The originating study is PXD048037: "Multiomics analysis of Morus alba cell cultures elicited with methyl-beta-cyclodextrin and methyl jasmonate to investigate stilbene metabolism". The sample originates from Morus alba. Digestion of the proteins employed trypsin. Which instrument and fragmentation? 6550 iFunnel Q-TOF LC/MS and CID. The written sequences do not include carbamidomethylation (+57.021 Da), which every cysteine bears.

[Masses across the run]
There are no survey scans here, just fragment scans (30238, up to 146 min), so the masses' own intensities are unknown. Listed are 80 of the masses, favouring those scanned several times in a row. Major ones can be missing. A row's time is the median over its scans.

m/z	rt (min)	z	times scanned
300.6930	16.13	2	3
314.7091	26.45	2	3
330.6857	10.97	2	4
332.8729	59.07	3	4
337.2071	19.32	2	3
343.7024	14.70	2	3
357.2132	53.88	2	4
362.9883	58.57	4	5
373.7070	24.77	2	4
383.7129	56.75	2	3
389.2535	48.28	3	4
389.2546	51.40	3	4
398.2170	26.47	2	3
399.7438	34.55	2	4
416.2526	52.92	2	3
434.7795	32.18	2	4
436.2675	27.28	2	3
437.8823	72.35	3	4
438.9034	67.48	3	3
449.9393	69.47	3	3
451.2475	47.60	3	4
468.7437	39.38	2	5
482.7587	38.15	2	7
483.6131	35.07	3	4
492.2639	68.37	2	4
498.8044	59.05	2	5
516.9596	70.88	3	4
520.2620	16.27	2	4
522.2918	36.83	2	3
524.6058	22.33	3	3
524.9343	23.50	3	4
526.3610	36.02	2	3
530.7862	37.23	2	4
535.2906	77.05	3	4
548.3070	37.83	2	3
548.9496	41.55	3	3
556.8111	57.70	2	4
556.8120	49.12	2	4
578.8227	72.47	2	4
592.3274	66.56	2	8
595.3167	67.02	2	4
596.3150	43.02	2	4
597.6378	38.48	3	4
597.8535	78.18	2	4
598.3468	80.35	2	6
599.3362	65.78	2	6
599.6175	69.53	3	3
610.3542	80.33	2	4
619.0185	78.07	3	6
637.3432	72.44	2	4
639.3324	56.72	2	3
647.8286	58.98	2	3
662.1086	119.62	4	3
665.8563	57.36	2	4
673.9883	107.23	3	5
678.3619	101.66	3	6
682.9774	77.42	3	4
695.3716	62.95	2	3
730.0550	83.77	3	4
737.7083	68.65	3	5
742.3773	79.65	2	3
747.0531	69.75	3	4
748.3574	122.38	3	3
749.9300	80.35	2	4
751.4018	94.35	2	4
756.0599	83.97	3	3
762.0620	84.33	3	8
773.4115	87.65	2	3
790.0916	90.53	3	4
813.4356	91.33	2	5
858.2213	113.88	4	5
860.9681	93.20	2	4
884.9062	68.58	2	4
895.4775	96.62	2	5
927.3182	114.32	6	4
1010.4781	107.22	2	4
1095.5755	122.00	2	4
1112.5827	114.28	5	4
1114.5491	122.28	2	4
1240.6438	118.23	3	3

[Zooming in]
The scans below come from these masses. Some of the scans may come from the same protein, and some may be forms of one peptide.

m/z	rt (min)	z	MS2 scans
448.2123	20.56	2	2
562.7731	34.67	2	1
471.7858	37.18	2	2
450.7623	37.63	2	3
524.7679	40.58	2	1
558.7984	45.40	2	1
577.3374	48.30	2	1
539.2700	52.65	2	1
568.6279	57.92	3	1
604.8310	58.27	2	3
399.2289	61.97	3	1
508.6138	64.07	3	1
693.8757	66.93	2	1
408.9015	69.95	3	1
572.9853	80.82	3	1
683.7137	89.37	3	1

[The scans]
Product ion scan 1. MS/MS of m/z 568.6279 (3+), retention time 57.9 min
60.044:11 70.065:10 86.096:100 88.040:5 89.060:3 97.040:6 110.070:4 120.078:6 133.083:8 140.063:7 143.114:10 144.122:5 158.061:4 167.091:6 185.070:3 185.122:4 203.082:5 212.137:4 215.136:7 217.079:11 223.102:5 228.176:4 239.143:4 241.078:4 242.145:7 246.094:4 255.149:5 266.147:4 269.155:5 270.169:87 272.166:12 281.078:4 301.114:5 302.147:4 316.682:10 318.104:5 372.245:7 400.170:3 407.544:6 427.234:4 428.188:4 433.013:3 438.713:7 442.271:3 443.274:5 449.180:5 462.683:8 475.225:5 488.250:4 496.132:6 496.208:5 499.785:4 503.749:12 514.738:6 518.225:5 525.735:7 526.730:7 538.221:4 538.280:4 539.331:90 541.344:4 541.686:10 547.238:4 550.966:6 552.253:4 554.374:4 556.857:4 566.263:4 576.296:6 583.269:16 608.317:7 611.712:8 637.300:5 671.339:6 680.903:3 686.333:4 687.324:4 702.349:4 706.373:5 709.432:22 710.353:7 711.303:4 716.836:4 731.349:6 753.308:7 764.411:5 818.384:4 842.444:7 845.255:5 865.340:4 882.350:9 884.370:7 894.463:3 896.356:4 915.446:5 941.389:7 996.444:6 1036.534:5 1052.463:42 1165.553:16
Identified fragments: 272.166 is y2; 442.271 is y4; 539.331 is y5; 270.169 is y5^2; 709.432 is y7; 702.349 is y13^2; 753.308 is b7; 882.350 is b8; 1052.463 is b10; 526.730 is b10^2; 1165.553 is b11; 583.269 is b11^2; 716.836 is b14^2; 255.149 is y2-17; 865.340 is b8-17; 518.225 is b10-17^2; 60.044 is a1; 70.065 is Imm-P; 86.096 is Imm-L/I; 110.070 is Imm-H
Possible peptides:
1. SNVHAEDELGLPAVPR, probability 0.90
Source protein: Charged multivesicular body protein 5 (L484_012595, W9R7A4, Morus notabilis)

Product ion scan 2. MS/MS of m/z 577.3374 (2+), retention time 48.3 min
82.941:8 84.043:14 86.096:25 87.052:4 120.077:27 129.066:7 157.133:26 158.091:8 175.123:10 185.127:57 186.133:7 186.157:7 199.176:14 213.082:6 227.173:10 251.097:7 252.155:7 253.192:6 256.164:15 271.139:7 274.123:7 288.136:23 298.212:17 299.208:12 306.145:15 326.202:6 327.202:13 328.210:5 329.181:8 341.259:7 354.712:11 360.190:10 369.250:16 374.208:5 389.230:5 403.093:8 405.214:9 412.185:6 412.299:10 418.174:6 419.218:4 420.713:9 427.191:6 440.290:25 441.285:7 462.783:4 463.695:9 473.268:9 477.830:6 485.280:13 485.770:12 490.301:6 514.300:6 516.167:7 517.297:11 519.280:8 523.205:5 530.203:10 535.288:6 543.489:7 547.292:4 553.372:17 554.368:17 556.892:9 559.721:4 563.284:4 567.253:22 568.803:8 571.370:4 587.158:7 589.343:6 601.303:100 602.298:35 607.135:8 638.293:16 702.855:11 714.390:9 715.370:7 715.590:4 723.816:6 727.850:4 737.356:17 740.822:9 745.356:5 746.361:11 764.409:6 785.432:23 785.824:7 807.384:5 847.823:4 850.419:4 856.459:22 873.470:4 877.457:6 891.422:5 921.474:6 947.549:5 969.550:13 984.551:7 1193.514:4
Identified fragments: 601.303 is y5; 714.390 is y6; 785.432 is y7; 856.459 is y8; 969.550 is y9; 485.280 is y9^2; 185.127 is b2; 298.212 is b3; 369.250 is b4; 440.290 is b5; 553.372 is b6; 158.091 is y1-17; 157.133 is a2; 256.164 is internal LAA; 427.191 is internal PNSQ; 84.043 is Imm-Q-17; 86.096 is Imm-L/I; 186.133 is b2+i
Possible peptides:
1. AILAAIPNSQR, probability 0.99
Source protein: Mediator of RNA polymerase II transcription subunit 30 (L484_010110, W9QC57, Morus notabilis)
Apparently also in the isolation window: GTFIVAGGYDR, 2+, precursor 578.30. Ions: 306.145 is b3; 567.253 is y5; 638.293 is y6; 737.356 is y7

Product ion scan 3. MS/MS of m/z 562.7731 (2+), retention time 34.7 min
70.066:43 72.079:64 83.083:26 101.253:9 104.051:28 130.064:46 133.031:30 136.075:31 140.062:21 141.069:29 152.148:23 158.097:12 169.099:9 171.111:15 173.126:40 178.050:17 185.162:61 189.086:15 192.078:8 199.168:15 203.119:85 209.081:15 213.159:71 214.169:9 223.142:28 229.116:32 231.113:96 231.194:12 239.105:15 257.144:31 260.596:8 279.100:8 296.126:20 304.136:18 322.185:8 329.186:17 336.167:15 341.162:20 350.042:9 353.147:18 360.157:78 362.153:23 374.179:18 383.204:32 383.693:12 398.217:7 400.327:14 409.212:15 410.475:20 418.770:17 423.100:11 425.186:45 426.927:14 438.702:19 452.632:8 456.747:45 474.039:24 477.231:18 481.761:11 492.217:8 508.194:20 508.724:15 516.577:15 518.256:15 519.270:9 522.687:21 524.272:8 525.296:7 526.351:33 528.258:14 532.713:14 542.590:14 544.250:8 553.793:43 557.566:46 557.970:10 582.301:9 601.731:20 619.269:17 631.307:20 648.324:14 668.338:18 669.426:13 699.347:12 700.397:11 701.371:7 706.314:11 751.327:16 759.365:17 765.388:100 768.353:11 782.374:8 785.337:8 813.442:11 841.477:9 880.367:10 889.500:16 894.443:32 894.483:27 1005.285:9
Identified fragments: no ion series assigned
Possible peptides: unidentified

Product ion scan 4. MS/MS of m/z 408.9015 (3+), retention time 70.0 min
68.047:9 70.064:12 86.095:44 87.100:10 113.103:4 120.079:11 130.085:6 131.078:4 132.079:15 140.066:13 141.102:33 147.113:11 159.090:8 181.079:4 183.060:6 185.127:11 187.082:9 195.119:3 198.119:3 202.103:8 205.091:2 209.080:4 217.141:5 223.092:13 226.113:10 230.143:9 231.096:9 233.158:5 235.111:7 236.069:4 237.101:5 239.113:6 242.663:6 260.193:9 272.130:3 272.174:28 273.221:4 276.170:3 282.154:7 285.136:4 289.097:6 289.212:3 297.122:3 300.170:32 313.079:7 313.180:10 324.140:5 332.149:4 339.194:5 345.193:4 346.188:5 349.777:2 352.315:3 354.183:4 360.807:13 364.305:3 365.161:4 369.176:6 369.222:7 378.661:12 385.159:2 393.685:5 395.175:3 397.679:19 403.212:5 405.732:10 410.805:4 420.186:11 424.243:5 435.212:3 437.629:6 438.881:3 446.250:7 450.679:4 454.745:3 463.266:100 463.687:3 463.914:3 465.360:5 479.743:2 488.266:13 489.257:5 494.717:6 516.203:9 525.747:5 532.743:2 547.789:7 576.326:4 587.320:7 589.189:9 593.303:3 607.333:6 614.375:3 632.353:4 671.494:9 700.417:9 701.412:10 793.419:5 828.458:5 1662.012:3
Identified fragments: 147.113 is y1; 488.266 is y4; 587.320 is y5; 700.417 is y6; 828.458 is y7; 463.266 is y8^2; 300.170 is b2; 130.085 is y1-17; 276.170 is y2-18; 454.745 is y8-17^2; 547.789 is y9-17^2; 272.174 is a2; 369.222 is a3; 632.353 is internal PQLVHG; 70.064 is Imm-P; 86.095 is Imm-L/I; 120.079 is Imm-F; 159.090 is Imm-W; 87.100 is Imm-L/I+i
Possible peptides:
1. LWPQLVHGFK, probability 0.99
Source protein: Nucleoporin Nup54 alpha-helical domain-containing protein (L484_005468, W9RS90, Morus notabilis)

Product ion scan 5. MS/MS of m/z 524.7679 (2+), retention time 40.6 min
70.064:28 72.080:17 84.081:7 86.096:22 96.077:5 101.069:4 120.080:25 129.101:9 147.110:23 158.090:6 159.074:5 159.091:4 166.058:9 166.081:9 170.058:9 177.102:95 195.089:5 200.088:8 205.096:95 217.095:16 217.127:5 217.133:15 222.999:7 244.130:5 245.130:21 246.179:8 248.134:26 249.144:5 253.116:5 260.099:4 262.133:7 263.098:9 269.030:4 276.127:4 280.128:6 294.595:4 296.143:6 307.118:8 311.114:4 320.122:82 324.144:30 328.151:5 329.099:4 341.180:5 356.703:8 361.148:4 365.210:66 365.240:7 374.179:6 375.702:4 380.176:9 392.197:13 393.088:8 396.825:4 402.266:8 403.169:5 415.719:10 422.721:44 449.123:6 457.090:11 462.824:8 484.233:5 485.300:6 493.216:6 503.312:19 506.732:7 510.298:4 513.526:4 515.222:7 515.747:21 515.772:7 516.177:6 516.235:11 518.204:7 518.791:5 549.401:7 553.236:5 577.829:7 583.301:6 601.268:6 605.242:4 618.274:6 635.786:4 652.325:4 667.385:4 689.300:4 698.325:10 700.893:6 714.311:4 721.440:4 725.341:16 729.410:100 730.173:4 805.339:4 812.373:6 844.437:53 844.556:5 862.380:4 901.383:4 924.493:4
Identified fragments: 147.110 is y1; 246.179 is y2; 402.266 is y4; 503.312 is y5; 729.410 is y7; 365.210 is y7^2; 844.437 is y8; 422.721 is y8^2; 205.096 is b2; 320.122 is b3; 129.101 is y1-18; 485.300 is y5-18; 177.102 is a2; 159.074 is internal TG; 263.098 is internal FD; 328.151 is internal PET; 484.233 is internal PETGV; 583.301 is internal PETGVV; 70.064 is Imm-P; 72.080 is Imm-V; 84.081 is Imm-K-17; 120.080 is Imm-F
Possible peptides:
1. GFDPETGVVK, probability 0.98
Source protein: NifU-like protein 4 (L484_018328, W9QGE4, Morus notabilis)

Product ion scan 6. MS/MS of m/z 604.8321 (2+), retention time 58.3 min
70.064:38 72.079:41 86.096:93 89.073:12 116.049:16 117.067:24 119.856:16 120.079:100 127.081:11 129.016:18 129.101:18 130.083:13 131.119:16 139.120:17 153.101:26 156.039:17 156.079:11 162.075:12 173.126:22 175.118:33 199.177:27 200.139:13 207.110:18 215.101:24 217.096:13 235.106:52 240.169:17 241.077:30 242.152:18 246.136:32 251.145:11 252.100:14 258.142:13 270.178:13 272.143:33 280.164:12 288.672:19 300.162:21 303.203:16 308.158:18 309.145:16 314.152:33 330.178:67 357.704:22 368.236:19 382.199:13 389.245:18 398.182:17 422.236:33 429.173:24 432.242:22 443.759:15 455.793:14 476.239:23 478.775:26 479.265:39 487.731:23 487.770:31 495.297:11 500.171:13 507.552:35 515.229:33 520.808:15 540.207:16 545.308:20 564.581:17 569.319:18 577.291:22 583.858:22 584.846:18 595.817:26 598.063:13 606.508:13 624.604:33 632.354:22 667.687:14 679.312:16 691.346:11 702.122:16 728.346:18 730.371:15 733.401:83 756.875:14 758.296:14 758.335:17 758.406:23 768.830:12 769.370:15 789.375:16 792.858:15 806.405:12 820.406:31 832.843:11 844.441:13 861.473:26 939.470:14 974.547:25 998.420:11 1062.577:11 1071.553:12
Identified fragments: 303.203 is y3; 432.242 is y4; 632.354 is y6; 733.401 is y7; 861.473 is y8; 974.547 is y9; 487.770 is y9^2; 235.106 is b2; 476.239 is b4; 577.291 is b5; 129.101 is y1-18; 130.083 is y1-17; 844.441 is y8-17; 422.236 is y8-18^2; 478.775 is y9-18^2; 479.265 is y9-17^2; 217.096 is b2-18; 330.178 is b3-18; 207.110 is a2; 595.817 is precursor-18^2; 72.079 is Imm-V; 86.096 is Imm-L/I; 120.079 is Imm-F
Possible peptides:
1. FSLQTTVEGVK, probability 0.99
Source protein: CAP-Gly domain-containing protein (L484_000576, W9SEM1, Morus notabilis)

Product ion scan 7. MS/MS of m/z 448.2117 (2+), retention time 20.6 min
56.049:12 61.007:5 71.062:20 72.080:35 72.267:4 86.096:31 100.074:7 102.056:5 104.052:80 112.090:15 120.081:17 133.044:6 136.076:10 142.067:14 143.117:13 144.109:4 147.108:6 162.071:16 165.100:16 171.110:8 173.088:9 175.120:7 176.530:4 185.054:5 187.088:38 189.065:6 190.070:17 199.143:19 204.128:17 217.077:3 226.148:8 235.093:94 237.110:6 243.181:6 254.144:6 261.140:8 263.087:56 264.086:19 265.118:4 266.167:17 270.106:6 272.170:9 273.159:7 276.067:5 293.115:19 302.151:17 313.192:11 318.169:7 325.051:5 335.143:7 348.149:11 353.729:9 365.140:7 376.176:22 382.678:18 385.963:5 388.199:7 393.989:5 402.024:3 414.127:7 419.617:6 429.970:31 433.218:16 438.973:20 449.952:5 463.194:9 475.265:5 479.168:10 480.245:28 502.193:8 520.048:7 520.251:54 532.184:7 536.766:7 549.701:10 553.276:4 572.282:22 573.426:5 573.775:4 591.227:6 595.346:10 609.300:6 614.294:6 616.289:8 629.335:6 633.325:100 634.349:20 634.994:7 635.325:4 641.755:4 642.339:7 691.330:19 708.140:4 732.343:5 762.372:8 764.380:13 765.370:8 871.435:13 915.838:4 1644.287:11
Identified fragments: 175.120 is y1; 433.218 is y4; 520.251 is y5; 633.325 is y6; 764.380 is y7; 263.087 is b2; 376.176 is b3; 235.093 is a2; 86.096 is Imm-L/I; 104.052 is Imm-M
Possible peptides:
1. MMLSGSNR, probability 0.98
Source protein: Proteasome subunit alpha type (L484_013680, W9QQK4, Morus notabilis)

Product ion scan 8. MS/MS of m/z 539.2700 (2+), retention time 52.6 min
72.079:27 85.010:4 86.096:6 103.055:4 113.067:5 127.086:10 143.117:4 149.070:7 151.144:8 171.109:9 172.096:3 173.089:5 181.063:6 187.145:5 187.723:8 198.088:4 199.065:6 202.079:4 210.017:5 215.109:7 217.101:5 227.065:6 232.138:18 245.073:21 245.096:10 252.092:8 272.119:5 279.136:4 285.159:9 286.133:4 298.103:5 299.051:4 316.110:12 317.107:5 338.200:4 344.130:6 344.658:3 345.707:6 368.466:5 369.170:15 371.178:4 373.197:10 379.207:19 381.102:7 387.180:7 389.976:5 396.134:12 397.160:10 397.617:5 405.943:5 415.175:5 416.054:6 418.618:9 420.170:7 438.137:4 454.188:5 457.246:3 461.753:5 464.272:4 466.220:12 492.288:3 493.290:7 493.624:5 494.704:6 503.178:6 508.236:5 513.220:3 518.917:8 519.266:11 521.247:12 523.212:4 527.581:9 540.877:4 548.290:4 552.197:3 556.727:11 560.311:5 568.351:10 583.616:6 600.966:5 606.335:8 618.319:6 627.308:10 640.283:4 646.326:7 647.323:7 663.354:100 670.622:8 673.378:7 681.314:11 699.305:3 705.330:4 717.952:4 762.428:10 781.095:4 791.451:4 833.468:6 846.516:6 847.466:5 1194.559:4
Identified fragments: 232.138 is y2; 379.207 is y3; 492.288 is y4; 606.335 is y5; 663.354 is y6; 762.428 is y7; 833.468 is y8; 245.073 is b2; 316.110 is b3; 415.175 is b4; 215.109 is y2-17; 646.326 is y6-17; 373.197 is y7-17^2; 227.065 is b2-18; 298.103 is b3-18; 454.188 is b5-18; 681.314 is b7-18; 72.079 is Imm-V; 86.096 is Imm-L/I
Possible peptides:
1. EDAVGNIFGR, probability 0.99
Source protein: Ureidoglycolate hydrolase (L484_016363, W9QEA9, Morus notabilis)

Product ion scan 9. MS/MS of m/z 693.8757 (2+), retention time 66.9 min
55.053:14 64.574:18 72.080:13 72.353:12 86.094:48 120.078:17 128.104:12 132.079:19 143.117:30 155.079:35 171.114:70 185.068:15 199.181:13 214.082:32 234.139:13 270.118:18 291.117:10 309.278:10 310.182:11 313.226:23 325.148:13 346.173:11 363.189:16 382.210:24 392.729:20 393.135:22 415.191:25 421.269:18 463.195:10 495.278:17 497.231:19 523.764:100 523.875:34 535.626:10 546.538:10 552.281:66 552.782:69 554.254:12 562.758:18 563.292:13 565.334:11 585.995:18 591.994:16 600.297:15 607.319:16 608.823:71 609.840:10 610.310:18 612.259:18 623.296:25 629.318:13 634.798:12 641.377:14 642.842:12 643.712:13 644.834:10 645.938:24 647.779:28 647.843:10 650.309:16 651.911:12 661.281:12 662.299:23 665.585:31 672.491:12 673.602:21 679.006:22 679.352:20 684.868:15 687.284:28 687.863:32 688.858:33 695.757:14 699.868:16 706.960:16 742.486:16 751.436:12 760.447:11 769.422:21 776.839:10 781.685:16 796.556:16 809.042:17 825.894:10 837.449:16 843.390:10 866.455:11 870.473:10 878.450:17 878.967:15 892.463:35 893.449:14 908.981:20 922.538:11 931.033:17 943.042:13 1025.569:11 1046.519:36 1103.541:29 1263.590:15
Identified fragments: 607.319 is y5; 892.463 is y8; 1046.519 is y10; 523.764 is y10^2; 1103.541 is y11; 552.281 is y11^2; 608.823 is y12^2; 171.114 is b2; 346.173 is y3-17; 600.297 is y12-17^2; 893.449 is b10-18; 143.117 is a2; 684.868 is precursor-18^2; 72.080 is Imm-V; 86.094 is Imm-L/I; 552.782 is y11^2+i
Possible peptides:
1. VALGPGGDLMLTSR, probability 0.90
Source protein: glucose-6-phosphate 1-epimerase (L484_016733, W9QVI3, Morus notabilis)

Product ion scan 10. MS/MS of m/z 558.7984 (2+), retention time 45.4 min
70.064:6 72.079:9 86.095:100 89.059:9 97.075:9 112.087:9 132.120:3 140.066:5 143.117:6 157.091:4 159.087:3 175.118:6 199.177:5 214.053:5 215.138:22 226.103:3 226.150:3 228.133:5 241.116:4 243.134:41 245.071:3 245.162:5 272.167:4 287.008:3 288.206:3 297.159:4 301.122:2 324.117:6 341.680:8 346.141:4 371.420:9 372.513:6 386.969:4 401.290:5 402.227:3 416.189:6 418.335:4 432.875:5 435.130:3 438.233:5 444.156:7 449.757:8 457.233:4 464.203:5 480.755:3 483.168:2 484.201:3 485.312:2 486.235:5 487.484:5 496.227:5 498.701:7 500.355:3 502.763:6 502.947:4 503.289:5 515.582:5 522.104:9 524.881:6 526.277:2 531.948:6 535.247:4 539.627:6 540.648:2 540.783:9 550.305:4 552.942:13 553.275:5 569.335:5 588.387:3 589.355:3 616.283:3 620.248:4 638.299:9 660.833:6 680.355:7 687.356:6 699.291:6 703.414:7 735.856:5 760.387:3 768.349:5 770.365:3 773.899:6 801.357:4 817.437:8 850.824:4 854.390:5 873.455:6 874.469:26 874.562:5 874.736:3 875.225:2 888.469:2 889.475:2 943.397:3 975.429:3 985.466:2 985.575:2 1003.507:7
Identified fragments: 175.118 is y1; 288.206 is y2; 401.290 is y3; 500.355 is y4; 817.437 is y7; 874.469 is y8; 1003.507 is y9; 243.134 is b2; 215.138 is a2; 72.079 is Imm-V; 86.095 is Imm-L/I; 112.087 is Imm-R-17
Possible peptides:
1. IEGDDSVLLR, probability 0.99
Source protein: CAP-Gly domain-containing protein (L484_000576, W9SEM1, Morus notabilis)

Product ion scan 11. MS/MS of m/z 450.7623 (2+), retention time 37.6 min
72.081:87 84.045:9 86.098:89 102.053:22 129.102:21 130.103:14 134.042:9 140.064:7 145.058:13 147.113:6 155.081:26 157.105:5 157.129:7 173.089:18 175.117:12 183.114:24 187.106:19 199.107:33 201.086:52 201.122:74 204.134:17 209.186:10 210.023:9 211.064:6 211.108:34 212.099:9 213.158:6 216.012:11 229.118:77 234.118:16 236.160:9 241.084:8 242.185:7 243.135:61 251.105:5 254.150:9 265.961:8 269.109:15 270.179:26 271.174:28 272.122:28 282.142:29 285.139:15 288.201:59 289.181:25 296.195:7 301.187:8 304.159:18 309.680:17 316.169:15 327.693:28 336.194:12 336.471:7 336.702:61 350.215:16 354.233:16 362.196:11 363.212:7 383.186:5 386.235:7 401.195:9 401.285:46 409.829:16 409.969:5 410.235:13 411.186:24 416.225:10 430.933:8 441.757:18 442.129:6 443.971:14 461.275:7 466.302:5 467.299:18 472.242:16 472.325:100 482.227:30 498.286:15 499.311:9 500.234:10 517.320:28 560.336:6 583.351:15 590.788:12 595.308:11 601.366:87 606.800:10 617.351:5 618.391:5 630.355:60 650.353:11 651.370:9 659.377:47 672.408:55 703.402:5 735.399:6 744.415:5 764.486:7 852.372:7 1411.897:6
Identified fragments: 175.117 is y1; 288.201 is y2; 401.285 is y3; 472.325 is y4; 601.366 is y5; 301.187 is y5^2; 672.408 is y6; 336.702 is y6^2; 386.235 is y7^2; 229.118 is b2; 500.234 is b5; 271.174 is y2-17; 583.351 is y5-18; 211.108 is b2-18; 282.142 is b3-18; 411.186 is b4-18; 482.227 is b5-18; 595.308 is b6-18; 102.053 is a1; 201.122 is a2; 472.242 is a5; 441.757 is precursor-18^2; 201.086 is internal AE; 272.122 is internal AEA; 72.081 is Imm-V; 84.045 is Imm-E-18; 86.098 is Imm-L/I
Possible peptides:
1. EVAEAIIR, probability 0.99
Source protein: 3-hydroxybutyryl-CoA dehydratase (L484_009255, W9S3Z6, Morus notabilis)

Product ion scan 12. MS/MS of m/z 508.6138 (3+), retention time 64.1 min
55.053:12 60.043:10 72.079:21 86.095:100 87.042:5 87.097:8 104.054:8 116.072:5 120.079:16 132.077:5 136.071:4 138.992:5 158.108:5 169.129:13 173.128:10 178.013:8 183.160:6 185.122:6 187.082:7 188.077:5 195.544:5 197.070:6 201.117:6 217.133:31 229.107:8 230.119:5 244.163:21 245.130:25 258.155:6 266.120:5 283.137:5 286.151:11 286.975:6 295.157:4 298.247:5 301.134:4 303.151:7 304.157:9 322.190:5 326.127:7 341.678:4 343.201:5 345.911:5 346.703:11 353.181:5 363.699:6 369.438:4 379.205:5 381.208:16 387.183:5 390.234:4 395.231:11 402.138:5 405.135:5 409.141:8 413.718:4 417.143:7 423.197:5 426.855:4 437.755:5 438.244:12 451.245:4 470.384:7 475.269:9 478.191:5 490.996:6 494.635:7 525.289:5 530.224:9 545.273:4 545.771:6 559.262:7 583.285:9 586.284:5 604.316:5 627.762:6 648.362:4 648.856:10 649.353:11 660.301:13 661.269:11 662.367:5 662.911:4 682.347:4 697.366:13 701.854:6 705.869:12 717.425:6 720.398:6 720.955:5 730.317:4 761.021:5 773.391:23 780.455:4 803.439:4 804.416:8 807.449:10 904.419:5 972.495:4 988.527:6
Identified fragments: 304.157 is y2; 475.269 is y3; 604.316 is y4; 804.416 is y6; 988.527 is y8; 648.362 is y11^2; 705.869 is y12^2; 720.398 is b7; 807.449 is b8; 525.289 is b10^2; 286.151 is y2-18; 586.284 is y4-18; 697.366 is y12-17^2; 381.208 is b4-18; 295.157 is b6-18^2; 322.190 is internal HAL; 423.197 is internal DLGH; 86.095 is Imm-L/I; 87.097 is Imm-L/I+i
Possible peptides:
1. LDLGHALSLEK[+43.0058]ER, probability 0.90
Source protein: 3-hydroxybutyryl-CoA dehydratase (L484_009255, W9S3Z6, Morus notabilis)

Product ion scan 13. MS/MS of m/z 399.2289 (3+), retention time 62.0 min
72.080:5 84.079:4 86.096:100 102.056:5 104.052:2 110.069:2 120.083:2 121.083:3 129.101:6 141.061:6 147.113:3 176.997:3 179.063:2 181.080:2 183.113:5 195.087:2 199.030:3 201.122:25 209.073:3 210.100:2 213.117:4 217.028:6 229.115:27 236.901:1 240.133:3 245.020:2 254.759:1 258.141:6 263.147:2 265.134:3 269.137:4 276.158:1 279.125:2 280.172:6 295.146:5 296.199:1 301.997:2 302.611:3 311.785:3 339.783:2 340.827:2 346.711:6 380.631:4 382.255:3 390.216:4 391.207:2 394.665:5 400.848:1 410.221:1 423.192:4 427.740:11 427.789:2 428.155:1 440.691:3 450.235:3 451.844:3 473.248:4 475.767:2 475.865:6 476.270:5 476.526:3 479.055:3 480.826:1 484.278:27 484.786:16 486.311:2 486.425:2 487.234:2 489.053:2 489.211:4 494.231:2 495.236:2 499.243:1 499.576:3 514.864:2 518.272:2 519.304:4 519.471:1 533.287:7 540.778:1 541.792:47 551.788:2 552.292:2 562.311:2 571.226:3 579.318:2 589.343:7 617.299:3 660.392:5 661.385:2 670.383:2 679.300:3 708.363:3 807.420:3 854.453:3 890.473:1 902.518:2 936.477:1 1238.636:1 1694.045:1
Compared with scan 12, this peptide measures about 328.15 Da lighter. Shifted by that mass, divided by the ion's charge: scan 12's y3 to 147.113 (y1 here), y4 to 276.158 (y2 here), y6 to 476.270 (y4 here), y11^2 to 484.278 (y9^2 here), y12^2 to 541.792 (y10^2 here).
Identified fragments: 147.113 is y1; 276.158 is y2; 476.270 is y4; 660.392 is y6; 427.740 is y8^2; 484.278 is y9^2; 541.792 is y10^2; 229.115 is b2; 807.420 is b8; 129.101 is y1-18; 258.141 is y2-18; 475.767 is y9-17^2; 533.287 is y10-17^2; 518.272 is b5-18; 902.518 is b9-18; 201.122 is a2; 195.087 is internal GH; 86.096 is Imm-L/I; 102.056 is Imm-E; 110.069 is Imm-H
Possible peptides:
1. LDLGHALSLEK, probability 0.99
Source protein: 3-hydroxybutyryl-CoA dehydratase (L484_009255, W9S3Z6, Morus notabilis)

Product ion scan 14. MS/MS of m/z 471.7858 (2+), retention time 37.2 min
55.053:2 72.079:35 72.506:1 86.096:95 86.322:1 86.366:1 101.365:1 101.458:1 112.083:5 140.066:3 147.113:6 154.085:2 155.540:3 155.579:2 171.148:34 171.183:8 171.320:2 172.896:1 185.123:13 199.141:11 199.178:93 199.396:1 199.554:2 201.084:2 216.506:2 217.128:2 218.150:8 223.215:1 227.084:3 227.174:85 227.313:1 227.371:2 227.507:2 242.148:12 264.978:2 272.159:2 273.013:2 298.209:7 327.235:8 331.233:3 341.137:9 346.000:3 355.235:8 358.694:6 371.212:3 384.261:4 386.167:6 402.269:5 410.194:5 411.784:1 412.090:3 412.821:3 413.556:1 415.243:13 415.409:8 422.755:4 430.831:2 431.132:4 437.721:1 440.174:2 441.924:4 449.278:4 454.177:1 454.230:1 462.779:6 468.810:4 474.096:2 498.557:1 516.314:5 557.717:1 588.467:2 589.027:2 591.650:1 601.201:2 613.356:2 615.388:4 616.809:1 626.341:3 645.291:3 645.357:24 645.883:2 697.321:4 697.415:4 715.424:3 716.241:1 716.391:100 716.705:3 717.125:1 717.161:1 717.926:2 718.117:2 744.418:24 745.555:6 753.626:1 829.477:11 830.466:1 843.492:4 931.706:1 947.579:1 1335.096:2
Identified fragments: 147.113 is y1; 218.150 is y2; 331.233 is y3; 402.269 is y4; 645.357 is y7; 716.391 is y8; 358.694 is y8^2; 829.477 is y9; 415.243 is y9^2; 227.174 is b2; 298.209 is b3; 355.235 is b4; 384.261 is y4-18; 199.178 is a2; 462.779 is precursor-18^2; 201.084 is internal EA; 242.148 is internal LAG; 86.096 is Imm-L/I
Possible peptides:
1. LLAGGEALAK, probability 0.99
Source protein: Ureidoglycolate hydrolase (L484_016363, W9QEA9, Morus notabilis)

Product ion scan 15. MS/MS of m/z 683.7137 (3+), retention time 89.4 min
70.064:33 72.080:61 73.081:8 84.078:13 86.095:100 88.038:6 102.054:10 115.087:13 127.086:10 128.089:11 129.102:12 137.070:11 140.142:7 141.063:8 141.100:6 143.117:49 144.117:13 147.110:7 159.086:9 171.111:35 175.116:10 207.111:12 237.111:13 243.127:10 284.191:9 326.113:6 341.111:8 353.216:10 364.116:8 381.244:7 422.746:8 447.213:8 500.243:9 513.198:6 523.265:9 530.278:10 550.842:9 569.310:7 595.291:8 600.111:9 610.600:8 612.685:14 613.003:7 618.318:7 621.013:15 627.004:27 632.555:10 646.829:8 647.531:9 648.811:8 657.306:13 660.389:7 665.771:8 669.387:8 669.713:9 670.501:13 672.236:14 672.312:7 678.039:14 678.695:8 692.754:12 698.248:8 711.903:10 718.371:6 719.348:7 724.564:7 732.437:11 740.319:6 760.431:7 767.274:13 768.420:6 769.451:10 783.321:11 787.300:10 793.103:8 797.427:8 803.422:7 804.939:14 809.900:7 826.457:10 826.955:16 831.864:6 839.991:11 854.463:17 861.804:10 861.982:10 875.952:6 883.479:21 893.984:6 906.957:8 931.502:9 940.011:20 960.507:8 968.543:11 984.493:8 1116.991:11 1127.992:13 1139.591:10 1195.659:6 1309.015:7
Identified fragments: 147.110 is y1; 660.389 is y6; 826.457 is y15^2; 883.479 is y16^2; 940.011 is y17^2; 171.111 is b2; 284.191 is b3; 854.463 is b8; 1195.659 is b11; 129.102 is y1-18; 760.431 is y14-17^2; 931.502 is y17-17^2; 143.117 is a2; 678.039 is precursor-17^3; 72.080 is Imm-V; 86.095 is Imm-L/I; 88.038 is Imm-D; 102.054 is Imm-E; 73.081 is Imm-V+i; 826.955 is y15^2+i
Possible peptides:
1. AVINDGLK[+43.0058]LDLGHALSLEK, probability 0.35
2. other, probability 0.65
Source protein: 3-hydroxybutyryl-CoA dehydratase (L484_009255, W9S3Z6, Morus notabilis), if the peptide is right

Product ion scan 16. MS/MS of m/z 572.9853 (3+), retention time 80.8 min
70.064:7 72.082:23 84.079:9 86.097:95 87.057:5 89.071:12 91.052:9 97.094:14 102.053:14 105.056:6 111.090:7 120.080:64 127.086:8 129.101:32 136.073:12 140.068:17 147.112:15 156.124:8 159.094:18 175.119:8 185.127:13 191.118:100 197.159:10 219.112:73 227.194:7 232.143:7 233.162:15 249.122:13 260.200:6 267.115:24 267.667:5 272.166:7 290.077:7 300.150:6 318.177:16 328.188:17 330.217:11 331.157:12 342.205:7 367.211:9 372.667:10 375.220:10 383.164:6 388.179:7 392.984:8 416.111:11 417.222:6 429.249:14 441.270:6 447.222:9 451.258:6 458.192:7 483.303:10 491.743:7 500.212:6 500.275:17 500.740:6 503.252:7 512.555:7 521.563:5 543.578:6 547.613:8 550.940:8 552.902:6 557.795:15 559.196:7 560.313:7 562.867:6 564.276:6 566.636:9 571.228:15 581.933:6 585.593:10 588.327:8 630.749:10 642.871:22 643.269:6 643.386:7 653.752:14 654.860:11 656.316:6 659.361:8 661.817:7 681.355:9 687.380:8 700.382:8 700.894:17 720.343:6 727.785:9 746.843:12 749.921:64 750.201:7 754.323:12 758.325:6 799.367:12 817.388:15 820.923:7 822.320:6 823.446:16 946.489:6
Identified fragments: 147.112 is y1; 260.200 is y2; 375.220 is y3; 720.343 is y6; 817.388 is y7; 642.871 is y11^2; 700.382 is y12^2; 749.921 is y13^2; 823.446 is y14^2; 219.112 is b2; 318.177 is b3; 129.101 is y1-18; 799.367 is y7-18; 191.118 is a2; 328.188 is internal VDL; 441.270 is internal VDLI; 70.064 is Imm-P; 72.082 is Imm-V; 84.079 is Imm-K-17; 86.097 is Imm-L/I; 120.080 is Imm-F
Possible peptides:
1. AFVDLILKPSEEDIK, probability 0.99
Source protein: glucose-6-phosphate 1-epimerase (L484_016733, W9QVI3, Morus notabilis)

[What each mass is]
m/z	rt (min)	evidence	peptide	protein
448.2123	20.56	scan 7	MMLSGSNR	Proteasome subunit alpha type (W9QQK4)
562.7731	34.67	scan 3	unknown	-
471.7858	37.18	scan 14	LLAGGEALAK	Ureidoglycolate hydrolase (W9QEA9)
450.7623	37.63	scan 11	EVAEAIIR	3-hydroxybutyryl-CoA dehydratase (W9S3Z6)
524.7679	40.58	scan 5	GFDPETGVVK	NifU-like protein 4 (W9QGE4)
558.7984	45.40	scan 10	IEGDDSVLLR	CAP-Gly domain-containing protein (W9SEM1)
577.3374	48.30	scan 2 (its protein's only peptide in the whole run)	AILAAIPNSQR	Mediator of RNA polymerase II transcription subunit 30 (W9QC57) (rests on one peptide)
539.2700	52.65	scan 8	EDAVGNIFGR	Ureidoglycolate hydrolase (W9QEA9)
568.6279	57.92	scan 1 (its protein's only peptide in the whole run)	SNVHAEDELGLPAVPR	Charged multivesicular body protein 5 (W9R7A4) (rests on one peptide)
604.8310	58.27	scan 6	FSLQTTVEGVK	CAP-Gly domain-containing protein (W9SEM1)
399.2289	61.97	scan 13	LDLGHALSLEK	3-hydroxybutyryl-CoA dehydratase (W9S3Z6)
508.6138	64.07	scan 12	LDLGHALSLEK[+43.0058]ER	3-hydroxybutyryl-CoA dehydratase (W9S3Z6)
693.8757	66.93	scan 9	VALGPGGDLMLTSR	glucose-6-phosphate 1-epimerase (W9QVI3)
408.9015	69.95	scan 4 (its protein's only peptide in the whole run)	LWPQLVHGFK	Nucleoporin Nup54 alpha-helical domain-containing protein (W9RS90) (rests on one peptide)
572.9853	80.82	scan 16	AFVDLILKPSEEDIK	glucose-6-phosphate 1-epimerase (W9QVI3)
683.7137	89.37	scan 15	AVINDGLK[+43.0058]LDLGHALSLEK (only a guess)	3-hydroxybutyryl-CoA dehydratase (W9S3Z6), if the peptide is right

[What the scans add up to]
- Scans 6 and 10: 2 peptides of CAP-Gly domain-containing protein (L484_000576, W9SEM1, Morus notabilis). These scans cover residues 8-17 and 32-42 of its 243 residues.
- Scans 8 and 14: 2 peptides of Ureidoglycolate hydrolase (L484_016363, W9QEA9, Morus notabilis). These scans cover residues 110-119 and 194-203 of its 471 residues.
- Scans 9 and 16: 2 peptides of glucose-6-phosphate 1-epimerase (L484_016733, W9QVI3, Morus notabilis). These scans cover residues 129-143 and 155-168 of its 333 residues.
- Scans 11, 12 and 13: 3 peptides of 3-hydroxybutyryl-CoA dehydratase (L484_009255, W9S3Z6, Morus notabilis). These scans cover residues 173-180 and 199-211 of its 243 residues. Scan 15 may belong here too.